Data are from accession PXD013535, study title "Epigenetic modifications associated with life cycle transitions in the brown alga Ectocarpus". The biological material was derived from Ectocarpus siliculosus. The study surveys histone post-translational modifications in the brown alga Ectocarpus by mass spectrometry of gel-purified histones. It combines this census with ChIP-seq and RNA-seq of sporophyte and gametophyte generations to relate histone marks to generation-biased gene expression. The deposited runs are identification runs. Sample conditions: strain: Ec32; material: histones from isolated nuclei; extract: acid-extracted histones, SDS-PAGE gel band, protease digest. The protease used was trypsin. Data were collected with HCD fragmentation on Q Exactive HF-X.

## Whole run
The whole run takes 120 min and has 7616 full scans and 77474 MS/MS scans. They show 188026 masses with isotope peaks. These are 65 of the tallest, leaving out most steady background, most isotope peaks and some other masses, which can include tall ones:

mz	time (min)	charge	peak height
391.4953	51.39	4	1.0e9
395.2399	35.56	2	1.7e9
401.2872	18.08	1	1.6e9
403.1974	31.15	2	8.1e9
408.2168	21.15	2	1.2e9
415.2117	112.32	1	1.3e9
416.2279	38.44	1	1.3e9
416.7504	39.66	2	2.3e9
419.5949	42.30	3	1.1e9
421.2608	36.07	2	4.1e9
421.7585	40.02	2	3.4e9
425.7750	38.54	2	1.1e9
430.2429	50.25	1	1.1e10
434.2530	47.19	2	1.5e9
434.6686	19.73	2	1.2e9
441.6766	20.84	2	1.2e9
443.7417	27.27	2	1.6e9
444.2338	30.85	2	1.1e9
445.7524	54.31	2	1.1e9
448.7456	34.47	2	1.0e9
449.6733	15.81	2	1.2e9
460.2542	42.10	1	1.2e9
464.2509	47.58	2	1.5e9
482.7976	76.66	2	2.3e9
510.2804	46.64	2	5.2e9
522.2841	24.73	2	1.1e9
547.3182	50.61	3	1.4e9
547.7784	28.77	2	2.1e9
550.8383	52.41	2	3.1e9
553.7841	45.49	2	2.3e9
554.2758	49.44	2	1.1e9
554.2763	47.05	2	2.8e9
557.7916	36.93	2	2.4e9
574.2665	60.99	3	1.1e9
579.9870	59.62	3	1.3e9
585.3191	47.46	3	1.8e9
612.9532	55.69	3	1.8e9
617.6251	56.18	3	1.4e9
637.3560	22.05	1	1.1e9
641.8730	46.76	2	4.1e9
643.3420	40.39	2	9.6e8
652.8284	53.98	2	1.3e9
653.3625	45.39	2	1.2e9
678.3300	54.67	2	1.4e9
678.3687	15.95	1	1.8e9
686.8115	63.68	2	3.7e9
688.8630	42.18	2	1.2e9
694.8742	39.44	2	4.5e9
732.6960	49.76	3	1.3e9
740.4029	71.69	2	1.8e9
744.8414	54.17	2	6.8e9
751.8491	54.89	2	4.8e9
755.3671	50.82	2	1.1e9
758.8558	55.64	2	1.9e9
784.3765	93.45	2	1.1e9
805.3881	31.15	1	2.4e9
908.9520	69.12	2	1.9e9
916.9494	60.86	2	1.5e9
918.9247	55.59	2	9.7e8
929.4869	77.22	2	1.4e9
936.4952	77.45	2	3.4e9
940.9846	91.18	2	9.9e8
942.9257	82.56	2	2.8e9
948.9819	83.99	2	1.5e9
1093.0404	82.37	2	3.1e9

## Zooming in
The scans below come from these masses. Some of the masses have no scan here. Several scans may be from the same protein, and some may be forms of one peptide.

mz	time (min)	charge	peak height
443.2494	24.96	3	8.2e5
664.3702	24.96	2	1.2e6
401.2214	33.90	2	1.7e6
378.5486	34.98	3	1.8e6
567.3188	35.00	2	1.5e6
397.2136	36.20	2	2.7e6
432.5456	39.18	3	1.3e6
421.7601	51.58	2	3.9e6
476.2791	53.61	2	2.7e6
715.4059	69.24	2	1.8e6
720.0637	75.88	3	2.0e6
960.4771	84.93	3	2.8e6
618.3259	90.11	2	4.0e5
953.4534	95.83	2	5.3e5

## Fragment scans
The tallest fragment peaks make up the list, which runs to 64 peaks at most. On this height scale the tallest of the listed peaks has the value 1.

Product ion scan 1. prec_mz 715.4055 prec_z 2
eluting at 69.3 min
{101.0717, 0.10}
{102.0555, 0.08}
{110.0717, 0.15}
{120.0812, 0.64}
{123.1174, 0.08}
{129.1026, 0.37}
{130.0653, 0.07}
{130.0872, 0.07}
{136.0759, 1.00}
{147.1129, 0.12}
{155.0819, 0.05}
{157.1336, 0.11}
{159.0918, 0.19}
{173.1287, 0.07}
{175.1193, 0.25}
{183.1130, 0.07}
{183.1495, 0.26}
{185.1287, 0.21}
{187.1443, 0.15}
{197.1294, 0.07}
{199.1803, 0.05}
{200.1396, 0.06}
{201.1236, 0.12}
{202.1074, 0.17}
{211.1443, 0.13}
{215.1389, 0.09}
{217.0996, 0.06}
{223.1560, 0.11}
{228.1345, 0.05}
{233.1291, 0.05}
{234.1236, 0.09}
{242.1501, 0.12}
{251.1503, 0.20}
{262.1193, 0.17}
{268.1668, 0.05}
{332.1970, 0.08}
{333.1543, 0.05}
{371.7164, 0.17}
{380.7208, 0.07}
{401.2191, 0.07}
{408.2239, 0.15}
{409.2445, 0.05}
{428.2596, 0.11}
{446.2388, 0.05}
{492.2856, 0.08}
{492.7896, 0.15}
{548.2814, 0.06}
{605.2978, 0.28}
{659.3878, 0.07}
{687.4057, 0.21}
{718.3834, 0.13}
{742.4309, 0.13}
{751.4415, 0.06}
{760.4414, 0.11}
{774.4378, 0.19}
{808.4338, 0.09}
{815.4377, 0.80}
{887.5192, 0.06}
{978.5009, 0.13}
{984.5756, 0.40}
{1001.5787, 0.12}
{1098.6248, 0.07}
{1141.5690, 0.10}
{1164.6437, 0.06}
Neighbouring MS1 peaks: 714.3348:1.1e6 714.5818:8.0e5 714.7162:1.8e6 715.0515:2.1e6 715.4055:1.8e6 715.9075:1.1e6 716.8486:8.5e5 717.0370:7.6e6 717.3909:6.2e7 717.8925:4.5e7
What it could be:
1. LAFNPISPGLSSVK	99%
Ions assigned:
{101.0717, 0.10} = none
{102.0555, 0.08} = none
{110.0717, 0.15} = none
{120.0812, 0.64} = F immonium
{123.1174, 0.08} = none
{129.1026, 0.37} = y1-H2O+
{130.0653, 0.07} = none
{130.0872, 0.07} = y1-NH3+
{136.0759, 1.00} = none
{147.1129, 0.12} = y1+
{155.0819, 0.05} = none
{157.1336, 0.11} = a2+
{159.0918, 0.19} = none
{173.1287, 0.07} = none
{175.1193, 0.25} = none
{183.1130, 0.07} = none
{183.1495, 0.26} = none
{185.1287, 0.21} = b2+
{187.1443, 0.15} = none
{197.1294, 0.07} = none
{199.1803, 0.05} = none
{200.1396, 0.06} = none
{201.1236, 0.12} = none
{202.1074, 0.17} = none
{211.1443, 0.13} = none
{215.1389, 0.09} = none
{217.0996, 0.06} = none
{223.1560, 0.11} = none
{228.1345, 0.05} = none
{233.1291, 0.05} = none
{234.1236, 0.09} = none
{242.1501, 0.12} = none
{251.1503, 0.20} = none
{262.1193, 0.17} = none
{268.1668, 0.05} = int(PGL)
{332.1970, 0.08} = b3+
{333.1543, 0.05} = int(AFN)
{371.7164, 0.17} = none
{380.7208, 0.07} = none
{401.2191, 0.07} = none
{408.2239, 0.15} = none
{409.2445, 0.05} = none
{428.2596, 0.11} = none
{446.2388, 0.05} = b4+
{492.2856, 0.08} = none
{492.7896, 0.15} = y10++
{548.2814, 0.06} = none
{605.2978, 0.28} = none
{659.3878, 0.07} = none
{687.4057, 0.21} = y7+
{718.3834, 0.13} = none
{742.4309, 0.13} = none
{751.4415, 0.06} = none
{760.4414, 0.11} = none
{774.4378, 0.19} = y8+
{808.4338, 0.09} = none
{815.4377, 0.80} = none
{887.5192, 0.06} = y9+
{978.5009, 0.13} = none
{984.5756, 0.40} = y10+
{1001.5787, 0.12} = none
{1098.6248, 0.07} = y11+
{1141.5690, 0.10} = none
{1164.6437, 0.06} = none

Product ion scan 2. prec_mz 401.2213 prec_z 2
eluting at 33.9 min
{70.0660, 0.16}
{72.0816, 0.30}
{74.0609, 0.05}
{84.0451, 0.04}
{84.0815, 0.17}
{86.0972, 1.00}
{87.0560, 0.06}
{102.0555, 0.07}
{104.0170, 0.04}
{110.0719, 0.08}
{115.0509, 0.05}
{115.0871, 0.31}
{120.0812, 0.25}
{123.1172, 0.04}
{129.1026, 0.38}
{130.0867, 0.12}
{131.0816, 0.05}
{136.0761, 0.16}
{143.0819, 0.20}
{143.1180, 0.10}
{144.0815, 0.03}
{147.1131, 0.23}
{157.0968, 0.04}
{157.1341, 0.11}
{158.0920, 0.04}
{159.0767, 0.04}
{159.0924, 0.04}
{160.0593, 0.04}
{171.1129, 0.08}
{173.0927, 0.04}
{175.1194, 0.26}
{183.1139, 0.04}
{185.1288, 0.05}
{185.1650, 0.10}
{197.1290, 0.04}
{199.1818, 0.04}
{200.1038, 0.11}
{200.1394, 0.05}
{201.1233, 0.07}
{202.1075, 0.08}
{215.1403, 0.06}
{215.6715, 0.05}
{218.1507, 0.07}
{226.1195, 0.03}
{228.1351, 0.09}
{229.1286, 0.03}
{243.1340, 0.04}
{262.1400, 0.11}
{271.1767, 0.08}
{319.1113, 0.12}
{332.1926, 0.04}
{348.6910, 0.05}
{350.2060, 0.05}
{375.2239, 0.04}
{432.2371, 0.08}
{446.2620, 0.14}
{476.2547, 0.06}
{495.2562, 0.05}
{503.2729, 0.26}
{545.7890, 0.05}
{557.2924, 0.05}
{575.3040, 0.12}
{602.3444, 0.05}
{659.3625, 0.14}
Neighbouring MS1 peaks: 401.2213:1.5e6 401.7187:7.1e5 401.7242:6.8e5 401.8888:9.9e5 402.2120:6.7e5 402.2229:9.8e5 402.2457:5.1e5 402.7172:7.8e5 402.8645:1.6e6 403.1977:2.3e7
What it could be:
1. AAGVAWAR	99%
Ions assigned:
{70.0660, 0.16} = none
{72.0816, 0.30} = V immonium
{74.0609, 0.05} = none
{84.0451, 0.04} = none
{84.0815, 0.17} = none
{86.0972, 1.00} = none
{87.0560, 0.06} = none
{102.0555, 0.07} = none
{104.0170, 0.04} = none
{110.0719, 0.08} = none
{115.0509, 0.05} = none
{115.0871, 0.31} = a2+
{120.0812, 0.25} = none
{123.1172, 0.04} = none
{129.1026, 0.38} = none
{130.0867, 0.12} = none
{131.0816, 0.05} = none
{136.0761, 0.16} = none
{143.0819, 0.20} = b2+
{143.1180, 0.10} = none
{144.0815, 0.03} = none
{147.1131, 0.23} = none
{157.0968, 0.04} = none
{157.1341, 0.11} = none
{158.0920, 0.04} = y1-NH3+
{159.0767, 0.04} = none
{159.0924, 0.04} = W immonium
{160.0593, 0.04} = none
{171.1129, 0.08} = none
{173.0927, 0.04} = none
{175.1194, 0.26} = y1+
{183.1139, 0.04} = none
{185.1288, 0.05} = none
{185.1650, 0.10} = none
{197.1290, 0.04} = none
{199.1818, 0.04} = none
{200.1038, 0.11} = b3+
{200.1394, 0.05} = none
{201.1233, 0.07} = none
{202.1075, 0.08} = none
{215.1403, 0.06} = none
{215.6715, 0.05} = none
{218.1507, 0.07} = none
{226.1195, 0.03} = none
{228.1351, 0.09} = int(AGV)
{229.1286, 0.03} = y2-NH3+
{243.1340, 0.04} = none
{262.1400, 0.11} = none
{271.1767, 0.08} = none
{319.1113, 0.12} = none
{332.1926, 0.04} = none
{348.6910, 0.05} = none
{350.2060, 0.05} = none
{375.2239, 0.04} = none
{432.2371, 0.08} = y3+
{446.2620, 0.14} = none
{476.2547, 0.06} = none
{495.2562, 0.05} = none
{503.2729, 0.26} = y4+
{545.7890, 0.05} = none
{557.2924, 0.05} = none
{575.3040, 0.12} = none
{602.3444, 0.05} = y5+
{659.3625, 0.14} = y6+

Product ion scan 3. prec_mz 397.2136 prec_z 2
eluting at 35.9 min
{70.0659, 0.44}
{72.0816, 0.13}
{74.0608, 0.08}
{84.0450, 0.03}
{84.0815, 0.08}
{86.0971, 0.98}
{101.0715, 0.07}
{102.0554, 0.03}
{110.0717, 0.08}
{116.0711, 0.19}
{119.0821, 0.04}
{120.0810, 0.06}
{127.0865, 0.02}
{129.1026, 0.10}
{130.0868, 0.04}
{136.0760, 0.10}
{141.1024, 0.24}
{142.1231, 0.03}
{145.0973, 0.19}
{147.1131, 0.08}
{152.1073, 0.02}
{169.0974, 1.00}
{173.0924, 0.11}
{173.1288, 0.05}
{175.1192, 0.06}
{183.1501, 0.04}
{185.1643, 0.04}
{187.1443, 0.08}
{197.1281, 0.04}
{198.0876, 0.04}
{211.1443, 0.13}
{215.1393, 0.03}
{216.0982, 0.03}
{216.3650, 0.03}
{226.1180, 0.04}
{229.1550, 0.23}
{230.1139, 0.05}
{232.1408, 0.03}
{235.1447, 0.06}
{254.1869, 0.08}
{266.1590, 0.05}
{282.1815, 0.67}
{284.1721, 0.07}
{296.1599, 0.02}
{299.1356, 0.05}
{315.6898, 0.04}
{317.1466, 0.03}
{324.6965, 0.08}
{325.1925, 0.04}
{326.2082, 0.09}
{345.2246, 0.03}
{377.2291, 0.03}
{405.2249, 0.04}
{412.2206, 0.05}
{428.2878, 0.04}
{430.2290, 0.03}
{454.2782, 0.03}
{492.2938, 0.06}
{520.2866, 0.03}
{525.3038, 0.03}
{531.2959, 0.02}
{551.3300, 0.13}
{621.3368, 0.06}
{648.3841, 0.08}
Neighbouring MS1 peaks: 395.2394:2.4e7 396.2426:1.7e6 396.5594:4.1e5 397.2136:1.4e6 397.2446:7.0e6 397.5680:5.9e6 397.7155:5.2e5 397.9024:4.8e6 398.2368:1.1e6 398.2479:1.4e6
What it could be:
1. TAEFLGR	98%
Ions assigned:
{70.0659, 0.44} = none
{72.0816, 0.13} = none
{74.0608, 0.08} = a1+
{84.0450, 0.03} = E-H2O immonium
{84.0815, 0.08} = none
{86.0971, 0.98} = L/I immonium
{101.0715, 0.07} = none
{102.0554, 0.03} = E immonium
{110.0717, 0.08} = none
{116.0711, 0.19} = none
{119.0821, 0.04} = none
{120.0810, 0.06} = F immonium
{127.0865, 0.02} = none
{129.1026, 0.10} = none
{130.0868, 0.04} = none
{136.0760, 0.10} = none
{141.1024, 0.24} = none
{142.1231, 0.03} = none
{145.0973, 0.19} = a2+
{147.1131, 0.08} = none
{152.1073, 0.02} = none
{169.0974, 1.00} = none
{173.0924, 0.11} = b2+
{173.1288, 0.05} = none
{175.1192, 0.06} = y1+
{183.1501, 0.04} = none
{185.1643, 0.04} = none
{187.1443, 0.08} = none
{197.1281, 0.04} = none
{198.0876, 0.04} = none
{211.1443, 0.13} = none
{215.1393, 0.03} = none
{216.0982, 0.03} = none
{216.3650, 0.03} = none
{226.1180, 0.04} = none
{229.1550, 0.23} = none
{230.1139, 0.05} = none
{232.1408, 0.03} = y2+
{235.1447, 0.06} = none
{254.1869, 0.08} = none
{266.1590, 0.05} = none
{282.1815, 0.67} = none
{284.1721, 0.07} = none
{296.1599, 0.02} = none
{299.1356, 0.05} = none
{315.6898, 0.04} = none
{317.1466, 0.03} = none
{324.6965, 0.08} = none
{325.1925, 0.04} = none
{326.2082, 0.09} = none
{345.2246, 0.03} = y3+
{377.2291, 0.03} = none
{405.2249, 0.04} = none
{412.2206, 0.05} = none
{428.2878, 0.04} = none
{430.2290, 0.03} = none
{454.2782, 0.03} = none
{492.2938, 0.06} = y4+
{520.2866, 0.03} = none
{525.3038, 0.03} = none
{531.2959, 0.02} = none
{551.3300, 0.13} = none
{621.3368, 0.06} = y5+
{648.3841, 0.08} = none
Likely interfering peptide: LTQSLPPGLHK (3+, m/z 397.57): y1+ 147.1131, b2+ 215.1393, y2+ 284.1721, b4+ 430.2290, y4+ 454.2782, y5+ 551.3300, y6+ 648.3841

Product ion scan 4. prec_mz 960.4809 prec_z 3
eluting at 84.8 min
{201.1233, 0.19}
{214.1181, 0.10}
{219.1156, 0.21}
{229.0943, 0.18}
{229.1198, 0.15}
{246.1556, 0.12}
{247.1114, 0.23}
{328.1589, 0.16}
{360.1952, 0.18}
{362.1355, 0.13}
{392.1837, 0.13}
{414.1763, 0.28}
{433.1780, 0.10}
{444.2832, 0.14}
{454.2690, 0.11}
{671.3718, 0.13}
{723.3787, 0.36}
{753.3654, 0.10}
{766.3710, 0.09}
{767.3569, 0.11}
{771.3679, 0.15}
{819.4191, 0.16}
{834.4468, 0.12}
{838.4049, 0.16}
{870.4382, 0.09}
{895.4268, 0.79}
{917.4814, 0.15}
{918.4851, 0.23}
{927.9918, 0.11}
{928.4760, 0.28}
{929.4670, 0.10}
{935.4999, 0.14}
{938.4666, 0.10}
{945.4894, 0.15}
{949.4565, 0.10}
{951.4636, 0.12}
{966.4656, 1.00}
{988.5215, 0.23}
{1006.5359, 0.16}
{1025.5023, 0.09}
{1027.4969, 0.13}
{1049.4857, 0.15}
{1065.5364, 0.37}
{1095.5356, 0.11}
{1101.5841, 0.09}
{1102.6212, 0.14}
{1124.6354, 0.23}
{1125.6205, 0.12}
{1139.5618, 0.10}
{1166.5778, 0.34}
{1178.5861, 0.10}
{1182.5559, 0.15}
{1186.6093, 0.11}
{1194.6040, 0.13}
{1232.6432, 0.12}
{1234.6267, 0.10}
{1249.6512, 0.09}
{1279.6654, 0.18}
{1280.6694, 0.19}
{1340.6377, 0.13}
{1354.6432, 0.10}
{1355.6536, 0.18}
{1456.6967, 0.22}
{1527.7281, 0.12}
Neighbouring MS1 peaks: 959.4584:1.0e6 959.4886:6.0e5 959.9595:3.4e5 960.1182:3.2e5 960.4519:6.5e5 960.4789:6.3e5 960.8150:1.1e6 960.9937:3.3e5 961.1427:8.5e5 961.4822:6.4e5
What it could be: unidentified

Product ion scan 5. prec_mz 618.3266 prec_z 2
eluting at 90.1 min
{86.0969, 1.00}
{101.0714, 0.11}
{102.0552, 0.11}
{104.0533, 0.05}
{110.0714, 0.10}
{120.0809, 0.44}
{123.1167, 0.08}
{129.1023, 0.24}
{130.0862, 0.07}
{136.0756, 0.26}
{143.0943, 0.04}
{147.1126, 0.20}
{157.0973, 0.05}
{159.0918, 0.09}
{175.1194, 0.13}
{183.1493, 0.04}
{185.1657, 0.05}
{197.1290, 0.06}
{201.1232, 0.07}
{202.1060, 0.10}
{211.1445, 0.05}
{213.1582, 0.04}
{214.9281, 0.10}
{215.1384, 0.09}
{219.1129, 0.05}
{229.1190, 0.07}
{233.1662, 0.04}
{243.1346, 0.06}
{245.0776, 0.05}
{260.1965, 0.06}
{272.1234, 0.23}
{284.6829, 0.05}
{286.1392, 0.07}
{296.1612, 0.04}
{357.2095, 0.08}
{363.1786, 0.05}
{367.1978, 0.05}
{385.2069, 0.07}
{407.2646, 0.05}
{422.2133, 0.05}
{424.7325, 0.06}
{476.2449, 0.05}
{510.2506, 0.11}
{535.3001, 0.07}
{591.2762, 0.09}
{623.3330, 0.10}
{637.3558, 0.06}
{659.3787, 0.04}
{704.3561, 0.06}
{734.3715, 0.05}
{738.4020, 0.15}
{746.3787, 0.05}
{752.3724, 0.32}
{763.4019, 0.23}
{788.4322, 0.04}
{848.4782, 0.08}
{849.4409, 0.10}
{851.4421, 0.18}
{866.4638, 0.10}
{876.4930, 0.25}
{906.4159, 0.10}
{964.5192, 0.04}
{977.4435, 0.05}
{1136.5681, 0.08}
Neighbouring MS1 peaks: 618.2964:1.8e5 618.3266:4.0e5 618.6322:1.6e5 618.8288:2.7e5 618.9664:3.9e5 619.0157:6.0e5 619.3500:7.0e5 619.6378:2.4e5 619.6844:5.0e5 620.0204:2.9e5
What it could be:
1. VGDLVELFMGR	99%
Ions assigned:
{86.0969, 1.00} = L/I immonium
{101.0714, 0.11} = none
{102.0552, 0.11} = E immonium
{104.0533, 0.05} = M immonium
{110.0714, 0.10} = none
{120.0809, 0.44} = F immonium
{123.1167, 0.08} = none
{129.1023, 0.24} = a2+
{130.0862, 0.07} = none
{136.0756, 0.26} = none
{143.0943, 0.04} = none
{147.1126, 0.20} = none
{157.0973, 0.05} = b2+
{159.0918, 0.09} = none
{175.1194, 0.13} = y1+
{183.1493, 0.04} = none
{185.1657, 0.05} = int(LV-CO)
{197.1290, 0.06} = none
{201.1232, 0.07} = int(DL-CO)
{202.1060, 0.10} = none
{211.1445, 0.05} = none
{213.1582, 0.04} = int(LV)
{214.9281, 0.10} = none
{215.1384, 0.09} = int(EL-CO)
{219.1129, 0.05} = none
{229.1190, 0.07} = int(DL)
{233.1662, 0.04} = none
{243.1346, 0.06} = int(EL)
{245.0776, 0.05} = none
{260.1965, 0.06} = none
{272.1234, 0.23} = b3+
{284.6829, 0.05} = none
{286.1392, 0.07} = int(GDL)
{296.1612, 0.04} = none
{357.2095, 0.08} = a4+
{363.1786, 0.05} = y3+
{367.1978, 0.05} = b4-H2O+
{385.2069, 0.07} = b4+
{407.2646, 0.05} = none
{422.2133, 0.05} = none
{424.7325, 0.06} = none
{476.2449, 0.05} = none
{510.2506, 0.11} = y4+
{535.3001, 0.07} = none
{591.2762, 0.09} = none
{623.3330, 0.10} = y5+
{637.3558, 0.06} = none
{659.3787, 0.04} = none
{704.3561, 0.06} = none
{734.3715, 0.05} = y6-H2O+
{738.4020, 0.15} = none
{746.3787, 0.05} = none
{752.3724, 0.32} = y6+
{763.4019, 0.23} = none
{788.4322, 0.04} = none
{848.4782, 0.08} = none
{849.4409, 0.10} = none
{851.4421, 0.18} = y7+
{866.4638, 0.10} = none
{876.4930, 0.25} = none
{906.4159, 0.10} = none
{964.5192, 0.04} = y8+
{977.4435, 0.05} = none
{1136.5681, 0.08} = y10+

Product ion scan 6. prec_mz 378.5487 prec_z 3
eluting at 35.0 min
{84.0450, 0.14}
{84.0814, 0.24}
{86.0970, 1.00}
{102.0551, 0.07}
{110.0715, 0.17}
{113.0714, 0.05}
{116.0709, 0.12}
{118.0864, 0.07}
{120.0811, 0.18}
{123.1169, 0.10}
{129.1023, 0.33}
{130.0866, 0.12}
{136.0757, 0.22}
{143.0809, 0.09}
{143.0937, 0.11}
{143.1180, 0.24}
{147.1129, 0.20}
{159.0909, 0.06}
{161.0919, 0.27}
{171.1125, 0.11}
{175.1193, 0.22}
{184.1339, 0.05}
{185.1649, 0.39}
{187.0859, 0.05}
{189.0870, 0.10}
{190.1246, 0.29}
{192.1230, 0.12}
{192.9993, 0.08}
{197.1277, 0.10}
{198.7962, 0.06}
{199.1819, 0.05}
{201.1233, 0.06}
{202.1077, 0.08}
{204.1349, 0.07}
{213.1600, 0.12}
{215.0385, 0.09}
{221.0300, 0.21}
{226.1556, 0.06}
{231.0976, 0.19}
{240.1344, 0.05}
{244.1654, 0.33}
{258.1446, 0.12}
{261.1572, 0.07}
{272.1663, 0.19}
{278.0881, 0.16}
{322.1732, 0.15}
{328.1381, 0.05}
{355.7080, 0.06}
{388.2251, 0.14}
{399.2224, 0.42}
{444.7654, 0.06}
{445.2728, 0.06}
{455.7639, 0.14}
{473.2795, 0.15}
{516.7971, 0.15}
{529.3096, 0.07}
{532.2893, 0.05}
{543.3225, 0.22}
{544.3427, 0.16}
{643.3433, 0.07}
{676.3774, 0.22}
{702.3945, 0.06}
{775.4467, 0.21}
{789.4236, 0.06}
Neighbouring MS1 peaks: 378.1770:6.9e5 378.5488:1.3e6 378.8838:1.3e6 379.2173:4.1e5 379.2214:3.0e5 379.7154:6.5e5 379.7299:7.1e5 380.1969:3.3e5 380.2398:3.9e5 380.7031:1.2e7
What it could be:
1. TSGLVFREPK	99%
Ions assigned:
{84.0450, 0.14} = E-H2O immonium
{84.0814, 0.24} = K-NH3 immonium
{86.0970, 1.00} = L/I immonium
{102.0551, 0.07} = E immonium
{110.0715, 0.17} = none
{113.0714, 0.05} = none
{116.0709, 0.12} = none
{118.0864, 0.07} = none
{120.0811, 0.18} = F immonium
{123.1169, 0.10} = none
{129.1023, 0.33} = y1-H2O+
{130.0866, 0.12} = y1-NH3+
{136.0757, 0.22} = none
{143.0809, 0.09} = none
{143.0937, 0.11} = none
{143.1180, 0.24} = none
{147.1129, 0.20} = y1+
{159.0909, 0.06} = none
{161.0919, 0.27} = a2+
{171.1125, 0.11} = none
{175.1193, 0.22} = none
{184.1339, 0.05} = none
{185.1649, 0.39} = none
{187.0859, 0.05} = none
{189.0870, 0.10} = b2+
{190.1246, 0.29} = none
{192.1230, 0.12} = none
{192.9993, 0.08} = none
{197.1277, 0.10} = none
{198.7962, 0.06} = none
{199.1819, 0.05} = none
{201.1233, 0.06} = none
{202.1077, 0.08} = none
{204.1349, 0.07} = none
{213.1600, 0.12} = none
{215.0385, 0.09} = none
{221.0300, 0.21} = none
{226.1556, 0.06} = y2-H2O+
{231.0976, 0.19} = none
{240.1344, 0.05} = int(SGL-H2O)
{244.1654, 0.33} = y2+
{258.1446, 0.12} = int(SGL)
{261.1572, 0.07} = none
{272.1663, 0.19} = none
{278.0881, 0.16} = none
{322.1732, 0.15} = none
{328.1381, 0.05} = none
{355.7080, 0.06} = none
{388.2251, 0.14} = y6++
{399.2224, 0.42} = none
{444.7654, 0.06} = y7++
{445.2728, 0.06} = none
{455.7639, 0.14} = none
{473.2795, 0.15} = y8++
{516.7971, 0.15} = y9++
{529.3096, 0.07} = y4+
{532.2893, 0.05} = int(VFRE)
{543.3225, 0.22} = none
{544.3427, 0.16} = none
{643.3433, 0.07} = none
{676.3774, 0.22} = y5+
{702.3945, 0.06} = none
{775.4467, 0.21} = y6+
{789.4236, 0.06} = none

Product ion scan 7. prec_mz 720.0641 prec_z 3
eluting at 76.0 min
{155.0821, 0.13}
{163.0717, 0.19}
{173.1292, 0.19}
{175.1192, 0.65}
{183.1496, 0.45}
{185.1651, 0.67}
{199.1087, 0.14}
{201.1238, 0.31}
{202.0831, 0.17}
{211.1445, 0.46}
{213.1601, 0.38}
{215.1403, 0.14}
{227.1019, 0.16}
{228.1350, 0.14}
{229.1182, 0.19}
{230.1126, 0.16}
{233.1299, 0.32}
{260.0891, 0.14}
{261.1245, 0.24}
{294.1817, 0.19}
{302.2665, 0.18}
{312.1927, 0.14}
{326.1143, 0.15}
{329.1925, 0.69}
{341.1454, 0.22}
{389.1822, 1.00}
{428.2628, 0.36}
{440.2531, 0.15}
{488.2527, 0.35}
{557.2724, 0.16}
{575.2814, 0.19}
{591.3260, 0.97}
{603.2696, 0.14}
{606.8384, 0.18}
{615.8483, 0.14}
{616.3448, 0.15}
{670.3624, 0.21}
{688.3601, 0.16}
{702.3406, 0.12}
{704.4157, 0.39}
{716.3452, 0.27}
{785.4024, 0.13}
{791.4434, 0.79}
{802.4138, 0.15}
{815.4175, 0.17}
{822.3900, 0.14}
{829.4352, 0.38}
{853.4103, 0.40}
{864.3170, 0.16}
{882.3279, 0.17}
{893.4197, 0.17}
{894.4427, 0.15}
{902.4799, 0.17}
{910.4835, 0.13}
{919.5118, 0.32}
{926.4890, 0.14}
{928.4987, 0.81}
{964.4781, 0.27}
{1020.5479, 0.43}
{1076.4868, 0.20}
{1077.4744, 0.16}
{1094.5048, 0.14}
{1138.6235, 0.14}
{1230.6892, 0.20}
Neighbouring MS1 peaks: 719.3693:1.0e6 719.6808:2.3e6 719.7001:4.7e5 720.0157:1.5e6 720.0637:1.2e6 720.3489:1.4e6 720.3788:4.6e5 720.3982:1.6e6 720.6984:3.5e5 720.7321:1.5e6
What it could be:
1. TEDKEILVPLTQSLYVPGR	99%
Ions assigned:
{155.0821, 0.13} = int(PG)
{163.0717, 0.19} = none
{173.1292, 0.19} = int(SL-CO)
{175.1192, 0.65} = y1+
{183.1496, 0.45} = int(PL-CO)
{185.1651, 0.67} = int(LV-CO)
{199.1087, 0.14} = none
{201.1238, 0.31} = int(SL)
{202.0831, 0.17} = none
{211.1445, 0.46} = int(PL)
{213.1601, 0.38} = int(LV)
{215.1403, 0.14} = int(LT)
{227.1019, 0.16} = none
{228.1350, 0.14} = none
{229.1182, 0.19} = none
{230.1126, 0.16} = int(TQ)
{233.1299, 0.32} = none
{260.0891, 0.14} = none
{261.1245, 0.24} = none
{294.1817, 0.19} = int(PLT-H2O)
{302.2665, 0.18} = none
{312.1927, 0.14} = int(PLT)
{326.1143, 0.15} = none
{329.1925, 0.69} = y3+
{341.1454, 0.22} = none
{389.1822, 1.00} = none
{428.2628, 0.36} = y4+
{440.2531, 0.15} = int(PLTQ)
{488.2527, 0.35} = none
{557.2724, 0.16} = none
{575.2814, 0.19} = none
{591.3260, 0.97} = y5+
{603.2696, 0.14} = b5+
{606.8384, 0.18} = y11-H2O++
{615.8483, 0.14} = y11++
{616.3448, 0.15} = y11++ 13C
{670.3624, 0.21} = none
{688.3601, 0.16} = none
{702.3406, 0.12} = none
{704.4157, 0.39} = y6+
{716.3452, 0.27} = b6+
{785.4024, 0.13} = none
{791.4434, 0.79} = y7+
{802.4138, 0.15} = none
{815.4175, 0.17} = none
{822.3900, 0.14} = none
{829.4352, 0.38} = b7+
{853.4103, 0.40} = none
{864.3170, 0.16} = none
{882.3279, 0.17} = none
{893.4197, 0.17} = none
{894.4427, 0.15} = none
{902.4799, 0.17} = y8-NH3+
{910.4835, 0.13} = b8-H2O+
{919.5118, 0.32} = y8+
{926.4890, 0.14} = none
{928.4987, 0.81} = b8+
{964.4781, 0.27} = none
{1020.5479, 0.43} = y9+
{1076.4868, 0.20} = none
{1077.4744, 0.16} = none
{1094.5048, 0.14} = none
{1138.6235, 0.14} = b10+
{1230.6892, 0.20} = y11+

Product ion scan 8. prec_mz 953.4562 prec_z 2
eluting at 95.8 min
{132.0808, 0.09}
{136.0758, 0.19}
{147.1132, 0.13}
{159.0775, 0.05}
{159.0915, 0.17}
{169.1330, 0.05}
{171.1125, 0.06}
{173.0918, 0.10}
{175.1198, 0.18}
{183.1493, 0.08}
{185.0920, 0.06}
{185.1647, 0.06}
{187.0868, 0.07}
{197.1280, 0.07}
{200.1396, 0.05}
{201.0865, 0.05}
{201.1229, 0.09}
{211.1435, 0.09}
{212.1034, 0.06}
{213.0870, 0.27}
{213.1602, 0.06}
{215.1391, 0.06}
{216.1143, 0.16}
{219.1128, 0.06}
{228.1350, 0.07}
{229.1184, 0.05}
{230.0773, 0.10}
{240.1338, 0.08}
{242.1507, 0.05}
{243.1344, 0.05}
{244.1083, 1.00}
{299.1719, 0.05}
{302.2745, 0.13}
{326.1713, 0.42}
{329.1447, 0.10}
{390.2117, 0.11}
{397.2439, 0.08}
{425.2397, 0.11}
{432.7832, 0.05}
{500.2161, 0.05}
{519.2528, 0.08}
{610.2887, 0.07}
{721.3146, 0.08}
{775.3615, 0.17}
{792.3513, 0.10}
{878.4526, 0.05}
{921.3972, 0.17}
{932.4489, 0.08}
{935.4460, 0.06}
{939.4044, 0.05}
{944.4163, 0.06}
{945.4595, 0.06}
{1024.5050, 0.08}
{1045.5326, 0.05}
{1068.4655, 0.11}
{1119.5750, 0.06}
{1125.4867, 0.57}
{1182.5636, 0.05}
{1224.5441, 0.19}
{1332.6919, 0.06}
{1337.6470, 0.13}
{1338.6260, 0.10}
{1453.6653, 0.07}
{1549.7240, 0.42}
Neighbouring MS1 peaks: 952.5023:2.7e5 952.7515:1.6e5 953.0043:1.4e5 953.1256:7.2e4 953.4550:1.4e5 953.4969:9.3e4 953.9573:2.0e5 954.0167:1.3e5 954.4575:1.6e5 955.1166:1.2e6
What it could be:
1. GWIPDLVGFEASDEGWK	99%
Ions assigned:
{132.0808, 0.09} = none
{136.0758, 0.19} = none
{147.1132, 0.13} = y1+
{159.0775, 0.05} = int(AS)
{159.0915, 0.17} = W immonium
{169.1330, 0.05} = none
{171.1125, 0.06} = none
{173.0918, 0.10} = int(EA-CO)
{175.1198, 0.18} = none
{183.1493, 0.08} = int(IP-CO)
{185.0920, 0.06} = int(PD-CO)
{185.1647, 0.06} = int(LV-CO)
{187.0868, 0.07} = none
{197.1280, 0.07} = none
{200.1396, 0.05} = none
{201.0865, 0.05} = int(EA)
{201.1229, 0.09} = int(DL-CO)
{211.1435, 0.09} = int(IP)
{212.1034, 0.06} = none
{213.0870, 0.27} = int(PD)
{213.1602, 0.06} = int(LV)
{215.1391, 0.06} = none
{216.1143, 0.16} = a2+
{219.1128, 0.06} = none
{228.1350, 0.07} = none
{229.1184, 0.05} = int(DL)
{230.0773, 0.10} = none
{240.1338, 0.08} = none
{242.1507, 0.05} = none
{243.1344, 0.05} = none
{244.1083, 1.00} = b2+
{299.1719, 0.05} = none
{302.2745, 0.13} = none
{326.1713, 0.42} = int(IPD)
{329.1447, 0.10} = none
{390.2117, 0.11} = y3+
{397.2439, 0.08} = none
{425.2397, 0.11} = int(PDLV)
{432.7832, 0.05} = none
{500.2161, 0.05} = none
{519.2528, 0.08} = y4+
{610.2887, 0.07} = none
{721.3146, 0.08} = y6+
{775.3615, 0.17} = y14++
{792.3513, 0.10} = y7+
{878.4526, 0.05} = none
{921.3972, 0.17} = y8+
{932.4489, 0.08} = none
{935.4460, 0.06} = none
{939.4044, 0.05} = none
{944.4163, 0.06} = none
{945.4595, 0.06} = none
{1024.5050, 0.08} = none
{1045.5326, 0.05} = none
{1068.4655, 0.11} = y9+
{1119.5750, 0.06} = none
{1125.4867, 0.57} = y10+
{1182.5636, 0.05} = none
{1224.5441, 0.19} = y11+
{1332.6919, 0.06} = none
{1337.6470, 0.13} = y12+
{1338.6260, 0.10} = none
{1453.6653, 0.07} = none
{1549.7240, 0.42} = y14+

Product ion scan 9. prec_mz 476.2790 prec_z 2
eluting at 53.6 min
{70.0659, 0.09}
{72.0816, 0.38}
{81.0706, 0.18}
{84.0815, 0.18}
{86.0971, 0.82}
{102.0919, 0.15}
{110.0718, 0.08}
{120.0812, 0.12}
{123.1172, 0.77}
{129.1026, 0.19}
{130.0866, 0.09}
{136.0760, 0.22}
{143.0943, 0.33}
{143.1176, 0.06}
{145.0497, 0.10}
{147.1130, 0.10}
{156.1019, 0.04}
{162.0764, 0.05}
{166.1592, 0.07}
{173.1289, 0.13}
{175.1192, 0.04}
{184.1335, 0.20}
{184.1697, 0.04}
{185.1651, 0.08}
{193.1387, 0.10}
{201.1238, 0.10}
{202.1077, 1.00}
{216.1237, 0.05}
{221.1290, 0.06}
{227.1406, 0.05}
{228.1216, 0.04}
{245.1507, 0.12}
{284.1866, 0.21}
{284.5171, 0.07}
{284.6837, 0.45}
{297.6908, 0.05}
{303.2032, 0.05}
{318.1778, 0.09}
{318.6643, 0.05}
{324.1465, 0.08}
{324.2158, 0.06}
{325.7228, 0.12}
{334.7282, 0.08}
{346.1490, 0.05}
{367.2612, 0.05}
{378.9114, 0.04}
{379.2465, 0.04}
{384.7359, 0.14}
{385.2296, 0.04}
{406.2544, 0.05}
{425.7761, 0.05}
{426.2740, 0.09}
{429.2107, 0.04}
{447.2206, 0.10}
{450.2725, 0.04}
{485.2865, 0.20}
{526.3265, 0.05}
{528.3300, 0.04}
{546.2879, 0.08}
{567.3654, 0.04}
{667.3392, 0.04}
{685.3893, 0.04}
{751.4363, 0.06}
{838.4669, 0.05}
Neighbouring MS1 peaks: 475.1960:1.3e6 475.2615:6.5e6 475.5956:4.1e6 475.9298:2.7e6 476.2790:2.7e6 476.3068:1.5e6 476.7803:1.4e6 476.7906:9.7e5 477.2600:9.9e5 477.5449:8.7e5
What it could be:
1. LSSTLFGVK	99%
Ions assigned:
{70.0659, 0.09} = none
{72.0816, 0.38} = V immonium
{81.0706, 0.18} = none
{84.0815, 0.18} = K-NH3 immonium
{86.0971, 0.82} = L/I immonium
{102.0919, 0.15} = none
{110.0718, 0.08} = none
{120.0812, 0.12} = F immonium
{123.1172, 0.77} = none
{129.1026, 0.19} = y1-H2O+
{130.0866, 0.09} = y1-NH3+
{136.0760, 0.22} = none
{143.0943, 0.33} = none
{143.1176, 0.06} = none
{145.0497, 0.10} = none
{147.1130, 0.10} = y1+
{156.1019, 0.04} = none
{162.0764, 0.05} = none
{166.1592, 0.07} = none
{173.1289, 0.13} = a2+
{175.1192, 0.04} = none
{184.1335, 0.20} = none
{184.1697, 0.04} = none
{185.1651, 0.08} = none
{193.1387, 0.10} = none
{201.1238, 0.10} = b2+
{202.1077, 1.00} = none
{216.1237, 0.05} = none
{221.1290, 0.06} = none
{227.1406, 0.05} = none
{228.1216, 0.04} = none
{245.1507, 0.12} = none
{284.1866, 0.21} = none
{284.5171, 0.07} = none
{284.6837, 0.45} = none
{297.6908, 0.05} = none
{303.2032, 0.05} = y3+
{318.1778, 0.09} = none
{318.6643, 0.05} = none
{324.1465, 0.08} = none
{324.2158, 0.06} = none
{325.7228, 0.12} = none
{334.7282, 0.08} = none
{346.1490, 0.05} = none
{367.2612, 0.05} = none
{378.9114, 0.04} = none
{379.2465, 0.04} = none
{384.7359, 0.14} = none
{385.2296, 0.04} = none
{406.2544, 0.05} = none
{425.7761, 0.05} = none
{426.2740, 0.09} = none
{429.2107, 0.04} = none
{447.2206, 0.10} = none
{450.2725, 0.04} = y4+
{485.2865, 0.20} = none
{526.3265, 0.05} = none
{528.3300, 0.04} = none
{546.2879, 0.08} = none
{567.3654, 0.04} = none
{667.3392, 0.04} = none
{685.3893, 0.04} = none
{751.4363, 0.06} = y7+
{838.4669, 0.05} = y8+

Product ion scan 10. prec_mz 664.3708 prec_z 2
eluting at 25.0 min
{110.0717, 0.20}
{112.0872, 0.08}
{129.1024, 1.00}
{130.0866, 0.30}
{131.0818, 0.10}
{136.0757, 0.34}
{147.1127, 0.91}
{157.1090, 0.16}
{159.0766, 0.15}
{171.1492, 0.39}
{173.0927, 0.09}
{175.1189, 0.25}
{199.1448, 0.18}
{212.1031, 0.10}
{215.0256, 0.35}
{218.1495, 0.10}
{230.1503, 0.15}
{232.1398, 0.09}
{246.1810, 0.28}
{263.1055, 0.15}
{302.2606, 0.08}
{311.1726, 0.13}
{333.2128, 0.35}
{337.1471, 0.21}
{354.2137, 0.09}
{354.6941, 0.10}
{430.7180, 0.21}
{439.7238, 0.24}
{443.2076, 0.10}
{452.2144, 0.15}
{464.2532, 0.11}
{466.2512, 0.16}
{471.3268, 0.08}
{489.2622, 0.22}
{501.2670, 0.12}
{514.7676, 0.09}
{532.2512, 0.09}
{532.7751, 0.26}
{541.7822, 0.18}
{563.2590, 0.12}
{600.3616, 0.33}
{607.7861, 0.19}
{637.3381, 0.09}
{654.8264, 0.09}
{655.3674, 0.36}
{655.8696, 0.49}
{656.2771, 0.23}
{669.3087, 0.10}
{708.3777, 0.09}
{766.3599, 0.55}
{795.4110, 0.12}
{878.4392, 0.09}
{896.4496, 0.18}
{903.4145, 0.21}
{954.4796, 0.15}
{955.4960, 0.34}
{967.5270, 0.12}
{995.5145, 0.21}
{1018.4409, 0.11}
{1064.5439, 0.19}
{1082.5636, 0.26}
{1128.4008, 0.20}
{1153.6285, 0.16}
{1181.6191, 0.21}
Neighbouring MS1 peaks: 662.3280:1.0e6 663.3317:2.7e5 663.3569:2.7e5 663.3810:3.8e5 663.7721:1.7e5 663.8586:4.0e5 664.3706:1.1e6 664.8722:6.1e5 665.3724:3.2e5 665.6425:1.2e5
What it could be:
1. RPAPGSAASTVSVK	99%
Ions assigned:
{110.0717, 0.20} = none
{112.0872, 0.08} = R-NH3 immonium
{129.1024, 1.00} = y1-H2O+
{130.0866, 0.30} = y1-NH3+
{131.0818, 0.10} = none
{136.0757, 0.34} = none
{147.1127, 0.91} = y1+
{157.1090, 0.16} = none
{159.0766, 0.15} = none
{171.1492, 0.39} = none
{173.0927, 0.09} = none
{175.1189, 0.25} = none
{199.1448, 0.18} = none
{212.1031, 0.10} = none
{215.0256, 0.35} = none
{218.1495, 0.10} = none
{230.1503, 0.15} = none
{232.1398, 0.09} = none
{246.1810, 0.28} = y2+
{263.1055, 0.15} = none
{302.2606, 0.08} = none
{311.1726, 0.13} = none
{333.2128, 0.35} = y3+
{337.1471, 0.21} = none
{354.2137, 0.09} = none
{354.6941, 0.10} = b8++
{430.7180, 0.21} = none
{439.7238, 0.24} = b10-H2O++
{443.2076, 0.10} = none
{452.2144, 0.15} = none
{464.2532, 0.11} = none
{466.2512, 0.16} = none
{471.3268, 0.08} = none
{489.2622, 0.22} = b11-H2O++
{501.2670, 0.12} = none
{514.7676, 0.09} = none
{532.2512, 0.09} = none
{532.7751, 0.26} = b12-H2O++
{541.7822, 0.18} = b12++
{563.2590, 0.12} = none
{600.3616, 0.33} = none
{607.7861, 0.19} = none
{637.3381, 0.09} = b7+
{654.8264, 0.09} = none
{655.3674, 0.36} = precursor-H2O++
{655.8696, 0.49} = precursor-H2O++ 13C
{656.2771, 0.23} = none
{669.3087, 0.10} = none
{708.3777, 0.09} = b8+
{766.3599, 0.55} = none
{795.4110, 0.12} = b9+
{878.4392, 0.09} = b10-H2O+
{896.4496, 0.18} = b10+
{903.4145, 0.21} = none
{954.4796, 0.15} = none
{955.4960, 0.34} = none
{967.5270, 0.12} = a11+
{995.5145, 0.21} = b11+
{1018.4409, 0.11} = none
{1064.5439, 0.19} = b12-H2O+
{1082.5636, 0.26} = b12+
{1128.4008, 0.20} = none
{1153.6285, 0.16} = y13-H2O+
{1181.6191, 0.21} = b13+

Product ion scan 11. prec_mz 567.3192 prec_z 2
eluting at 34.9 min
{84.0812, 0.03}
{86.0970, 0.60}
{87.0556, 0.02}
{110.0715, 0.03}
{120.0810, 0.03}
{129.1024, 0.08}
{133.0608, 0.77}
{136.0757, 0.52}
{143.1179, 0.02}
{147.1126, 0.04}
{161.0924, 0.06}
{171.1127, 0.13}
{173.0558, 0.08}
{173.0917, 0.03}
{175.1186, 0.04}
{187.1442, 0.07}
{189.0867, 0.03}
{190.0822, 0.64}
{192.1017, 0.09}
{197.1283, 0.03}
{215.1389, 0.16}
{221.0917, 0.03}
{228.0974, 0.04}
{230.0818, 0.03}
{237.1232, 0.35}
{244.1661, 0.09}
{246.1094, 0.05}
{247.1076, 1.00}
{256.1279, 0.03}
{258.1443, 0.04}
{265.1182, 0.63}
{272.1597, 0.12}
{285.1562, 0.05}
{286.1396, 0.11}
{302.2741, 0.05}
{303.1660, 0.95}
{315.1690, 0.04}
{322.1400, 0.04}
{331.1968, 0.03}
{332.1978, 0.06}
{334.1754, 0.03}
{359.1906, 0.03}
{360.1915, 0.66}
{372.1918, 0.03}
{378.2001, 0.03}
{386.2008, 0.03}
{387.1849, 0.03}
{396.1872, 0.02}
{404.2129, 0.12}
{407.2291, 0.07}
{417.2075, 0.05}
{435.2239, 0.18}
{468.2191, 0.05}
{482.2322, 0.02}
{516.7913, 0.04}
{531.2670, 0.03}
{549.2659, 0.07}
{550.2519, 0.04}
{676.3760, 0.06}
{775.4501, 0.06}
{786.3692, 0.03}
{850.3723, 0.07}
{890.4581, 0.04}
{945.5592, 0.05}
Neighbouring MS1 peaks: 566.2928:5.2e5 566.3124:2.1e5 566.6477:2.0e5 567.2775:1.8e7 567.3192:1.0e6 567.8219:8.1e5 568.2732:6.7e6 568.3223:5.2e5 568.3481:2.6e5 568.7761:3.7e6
Same neutral mass as scan 6, in a different charge state and at about the same time. Recurring here: scan 6's b2+, y1+, y2+, y5+, y6+ and y9++.
What it could be:
1. TSGLVFREPK	90%
Ions assigned:
{84.0812, 0.03} = K-NH3 immonium
{86.0970, 0.60} = L/I immonium
{87.0556, 0.02} = none
{110.0715, 0.03} = none
{120.0810, 0.03} = F immonium
{129.1024, 0.08} = y1-H2O+
{133.0608, 0.77} = none
{136.0757, 0.52} = none
{143.1179, 0.02} = none
{147.1126, 0.04} = y1+
{161.0924, 0.06} = a2+
{171.1127, 0.13} = none
{173.0558, 0.08} = none
{173.0917, 0.03} = none
{175.1186, 0.04} = none
{187.1442, 0.07} = none
{189.0867, 0.03} = b2+
{190.0822, 0.64} = none
{192.1017, 0.09} = none
{197.1283, 0.03} = none
{215.1389, 0.16} = none
{221.0917, 0.03} = none
{228.0974, 0.04} = b3-H2O+
{230.0818, 0.03} = none
{237.1232, 0.35} = none
{244.1661, 0.09} = y2+
{246.1094, 0.05} = b3+
{247.1076, 1.00} = none
{256.1279, 0.03} = none
{258.1443, 0.04} = none
{265.1182, 0.63} = none
{272.1597, 0.12} = none
{285.1562, 0.05} = none
{286.1396, 0.11} = none
{302.2741, 0.05} = none
{303.1660, 0.95} = none
{315.1690, 0.04} = none
{322.1400, 0.04} = none
{331.1968, 0.03} = a4+
{332.1978, 0.06} = none
{334.1754, 0.03} = none
{359.1906, 0.03} = b4+
{360.1915, 0.66} = none
{372.1918, 0.03} = none
{378.2001, 0.03} = none
{386.2008, 0.03} = none
{387.1849, 0.03} = none
{396.1872, 0.02} = none
{404.2129, 0.12} = none
{407.2291, 0.07} = none
{417.2075, 0.05} = none
{435.2239, 0.18} = none
{468.2191, 0.05} = none
{482.2322, 0.02} = none
{516.7913, 0.04} = y9++
{531.2670, 0.03} = none
{549.2659, 0.07} = none
{550.2519, 0.04} = none
{676.3760, 0.06} = y5+
{775.4501, 0.06} = y6+
{786.3692, 0.03} = none
{850.3723, 0.07} = none
{890.4581, 0.04} = b8+
{945.5592, 0.05} = y8+

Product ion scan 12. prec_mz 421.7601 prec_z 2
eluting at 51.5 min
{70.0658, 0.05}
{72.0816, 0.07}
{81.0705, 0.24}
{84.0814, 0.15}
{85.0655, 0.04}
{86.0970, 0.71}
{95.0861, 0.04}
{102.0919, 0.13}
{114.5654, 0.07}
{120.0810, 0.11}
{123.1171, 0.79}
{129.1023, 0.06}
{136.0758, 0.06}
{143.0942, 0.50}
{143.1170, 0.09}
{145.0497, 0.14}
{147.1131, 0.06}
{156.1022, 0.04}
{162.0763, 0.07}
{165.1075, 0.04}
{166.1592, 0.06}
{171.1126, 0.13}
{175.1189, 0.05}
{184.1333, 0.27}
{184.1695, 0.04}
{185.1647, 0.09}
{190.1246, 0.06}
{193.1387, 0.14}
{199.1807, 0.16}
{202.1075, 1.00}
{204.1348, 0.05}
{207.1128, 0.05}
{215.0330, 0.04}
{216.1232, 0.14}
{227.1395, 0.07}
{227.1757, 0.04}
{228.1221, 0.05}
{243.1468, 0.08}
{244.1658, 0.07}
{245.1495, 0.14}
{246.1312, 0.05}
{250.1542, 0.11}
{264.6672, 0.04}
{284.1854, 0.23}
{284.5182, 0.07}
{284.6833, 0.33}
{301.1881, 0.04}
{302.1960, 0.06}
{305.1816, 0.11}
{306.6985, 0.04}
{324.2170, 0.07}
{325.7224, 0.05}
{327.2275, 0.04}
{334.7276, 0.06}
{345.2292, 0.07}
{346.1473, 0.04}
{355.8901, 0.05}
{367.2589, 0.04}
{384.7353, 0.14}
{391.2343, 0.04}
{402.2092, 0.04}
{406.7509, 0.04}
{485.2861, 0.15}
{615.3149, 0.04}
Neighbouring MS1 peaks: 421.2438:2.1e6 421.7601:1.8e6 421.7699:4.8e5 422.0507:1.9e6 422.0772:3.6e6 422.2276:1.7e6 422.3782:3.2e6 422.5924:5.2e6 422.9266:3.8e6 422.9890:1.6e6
What it could be:
1. IGAPIFPK	98%
Ions assigned:
{70.0658, 0.05} = P immonium
{72.0816, 0.07} = none
{81.0705, 0.24} = none
{84.0814, 0.15} = K-NH3 immonium
{85.0655, 0.04} = none
{86.0970, 0.71} = L/I immonium
{95.0861, 0.04} = none
{102.0919, 0.13} = none
{114.5654, 0.07} = none
{120.0810, 0.11} = F immonium
{123.1171, 0.79} = none
{129.1023, 0.06} = y1-H2O+
{136.0758, 0.06} = none
{143.0942, 0.50} = none
{143.1170, 0.09} = a2+
{145.0497, 0.14} = none
{147.1131, 0.06} = y1+
{156.1022, 0.04} = none
{162.0763, 0.07} = none
{165.1075, 0.04} = none
{166.1592, 0.06} = none
{171.1126, 0.13} = b2+
{175.1189, 0.05} = none
{184.1333, 0.27} = none
{184.1695, 0.04} = none
{185.1647, 0.09} = none
{190.1246, 0.06} = none
{193.1387, 0.14} = none
{199.1807, 0.16} = none
{202.1075, 1.00} = none
{204.1348, 0.05} = none
{207.1128, 0.05} = none
{215.0330, 0.04} = none
{216.1232, 0.14} = none
{227.1395, 0.07} = y2-NH3+
{227.1757, 0.04} = none
{228.1221, 0.05} = none
{243.1468, 0.08} = none
{244.1658, 0.07} = y2+
{245.1495, 0.14} = none
{246.1312, 0.05} = none
{250.1542, 0.11} = none
{264.6672, 0.04} = none
{284.1854, 0.23} = none
{284.5182, 0.07} = none
{284.6833, 0.33} = none
{301.1881, 0.04} = y5++
{302.1960, 0.06} = none
{305.1816, 0.11} = none
{306.6985, 0.04} = none
{324.2170, 0.07} = none
{325.7224, 0.05} = none
{327.2275, 0.04} = none
{334.7276, 0.06} = none
{345.2292, 0.07} = none
{346.1473, 0.04} = none
{355.8901, 0.05} = none
{367.2589, 0.04} = none
{384.7353, 0.14} = none
{391.2343, 0.04} = y3+
{402.2092, 0.04} = none
{406.7509, 0.04} = none
{485.2861, 0.15} = none
{615.3149, 0.04} = none

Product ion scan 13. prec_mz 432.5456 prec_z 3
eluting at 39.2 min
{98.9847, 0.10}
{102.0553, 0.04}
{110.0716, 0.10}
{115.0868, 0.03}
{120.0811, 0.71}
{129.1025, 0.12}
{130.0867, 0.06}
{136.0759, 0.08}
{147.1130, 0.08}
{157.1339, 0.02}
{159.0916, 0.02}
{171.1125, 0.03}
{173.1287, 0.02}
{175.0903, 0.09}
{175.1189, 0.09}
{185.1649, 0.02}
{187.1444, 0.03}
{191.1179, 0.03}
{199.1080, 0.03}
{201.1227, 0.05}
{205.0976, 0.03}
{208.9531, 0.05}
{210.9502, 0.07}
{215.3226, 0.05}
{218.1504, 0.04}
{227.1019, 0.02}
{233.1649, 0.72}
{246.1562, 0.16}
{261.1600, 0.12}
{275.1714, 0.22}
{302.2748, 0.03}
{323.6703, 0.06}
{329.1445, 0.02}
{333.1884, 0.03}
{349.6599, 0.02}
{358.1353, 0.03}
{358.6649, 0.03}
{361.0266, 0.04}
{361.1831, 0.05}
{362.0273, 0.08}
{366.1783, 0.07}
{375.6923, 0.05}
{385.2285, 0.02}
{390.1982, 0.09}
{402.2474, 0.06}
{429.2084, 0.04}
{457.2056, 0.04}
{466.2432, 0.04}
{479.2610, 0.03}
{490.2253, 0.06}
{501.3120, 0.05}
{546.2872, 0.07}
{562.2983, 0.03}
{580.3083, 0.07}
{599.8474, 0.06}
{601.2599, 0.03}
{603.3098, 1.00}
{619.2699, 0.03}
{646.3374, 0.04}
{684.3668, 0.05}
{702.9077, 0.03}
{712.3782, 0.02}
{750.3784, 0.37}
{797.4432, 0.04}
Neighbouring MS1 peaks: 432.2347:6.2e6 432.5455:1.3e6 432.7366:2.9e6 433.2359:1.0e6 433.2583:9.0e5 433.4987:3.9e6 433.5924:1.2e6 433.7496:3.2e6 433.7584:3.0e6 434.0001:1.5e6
What it could be:
1. DIHLTPEEDAR	90%
Ions assigned:
{98.9847, 0.10} = none
{102.0553, 0.04} = E immonium
{110.0716, 0.10} = H immonium
{115.0868, 0.03} = none
{120.0811, 0.71} = none
{129.1025, 0.12} = none
{130.0867, 0.06} = none
{136.0759, 0.08} = none
{147.1130, 0.08} = none
{157.1339, 0.02} = none
{159.0916, 0.02} = none
{171.1125, 0.03} = none
{173.1287, 0.02} = none
{175.0903, 0.09} = none
{175.1189, 0.09} = y1+
{185.1649, 0.02} = none
{187.1444, 0.03} = none
{191.1179, 0.03} = none
{199.1080, 0.03} = none
{201.1227, 0.05} = a2+
{205.0976, 0.03} = none
{208.9531, 0.05} = none
{210.9502, 0.07} = none
{215.3226, 0.05} = none
{218.1504, 0.04} = none
{227.1019, 0.02} = none
{233.1649, 0.72} = none
{246.1562, 0.16} = y2+
{261.1600, 0.12} = none
{275.1714, 0.22} = none
{302.2748, 0.03} = none
{323.6703, 0.06} = none
{329.1445, 0.02} = none
{333.1884, 0.03} = none
{349.6599, 0.02} = y6-H2O++
{358.1353, 0.03} = none
{358.6649, 0.03} = y6++
{361.0266, 0.04} = none
{361.1831, 0.05} = y3+
{362.0273, 0.08} = none
{366.1783, 0.07} = b3+
{375.6923, 0.05} = none
{385.2285, 0.02} = none
{390.1982, 0.09} = none
{402.2474, 0.06} = none
{429.2084, 0.04} = none
{457.2056, 0.04} = none
{466.2432, 0.04} = none
{479.2610, 0.03} = b4+
{490.2253, 0.06} = y4+
{501.3120, 0.05} = none
{546.2872, 0.07} = none
{562.2983, 0.03} = b5-H2O+
{580.3083, 0.07} = b5+
{599.8474, 0.06} = none
{601.2599, 0.03} = y5-H2O+
{603.3098, 1.00} = none
{619.2699, 0.03} = y5+
{646.3374, 0.04} = none
{684.3668, 0.05} = none
{702.9077, 0.03} = none
{712.3782, 0.02} = none
{750.3784, 0.37} = none
{797.4432, 0.04} = none

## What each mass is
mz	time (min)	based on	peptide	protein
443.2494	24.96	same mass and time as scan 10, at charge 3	RPAPGSAASTVSVK	START domain-containing protein (D8LLW7)
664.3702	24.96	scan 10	RPAPGSAASTVSVK	START domain-containing protein (D8LLW7)
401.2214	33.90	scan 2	AAGVAWAR	START domain-containing protein (D8LLW7)
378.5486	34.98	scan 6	TSGLVFREPK	START domain-containing protein (D8LLW7)
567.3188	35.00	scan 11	TSGLVFREPK	START domain-containing protein (D8LLW7)
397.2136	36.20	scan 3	TAEFLGR	Prefoldin subunit 5 (D8LL05)
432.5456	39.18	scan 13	DIHLTPEEDAR	START domain-containing protein (D8LLW7)
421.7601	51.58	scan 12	IGAPIFPK	START domain-containing protein (D8LLW7)
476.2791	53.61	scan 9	LSSTLFGVK	START domain-containing protein (D8LLW7)
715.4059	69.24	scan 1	LAFNPISPGLSSVK	Peptidylprolyl isomerase (D8LNS0)
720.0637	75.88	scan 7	TEDKEILVPLTQSLYVPGR	Prefoldin subunit 5 (D8LL05)
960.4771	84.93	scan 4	unlabelled	-
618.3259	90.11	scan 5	VGDLVELFMGR	Peptidylprolyl isomerase (D8LNS0)
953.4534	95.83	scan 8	GWIPDLVGFEASDEGWK	START domain-containing protein (D8LLW7)

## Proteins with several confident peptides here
- Scans 1 and 5: 2 peptides of Peptidylprolyl isomerase (Esi_0005_0155, D8LNS0). These scans cover residues 80-93 and 123-133 of its 494 residues.
- Scans 2, 6, 8, 9, 10, 11, 12 and 13: 7 peptides of START domain-containing protein (Esi_0038_0040, D8LLW7). These scans cover residues 84-94, 101-126, 209-216, 265-274, 328-335 and 349-362 of its 465 residues.
- Scans 3 and 7: 2 peptides of Prefoldin subunit 5 (Esi_0031_0154, D8LL05). These scans cover residues 62-80 and 104-110 of its 162 residues.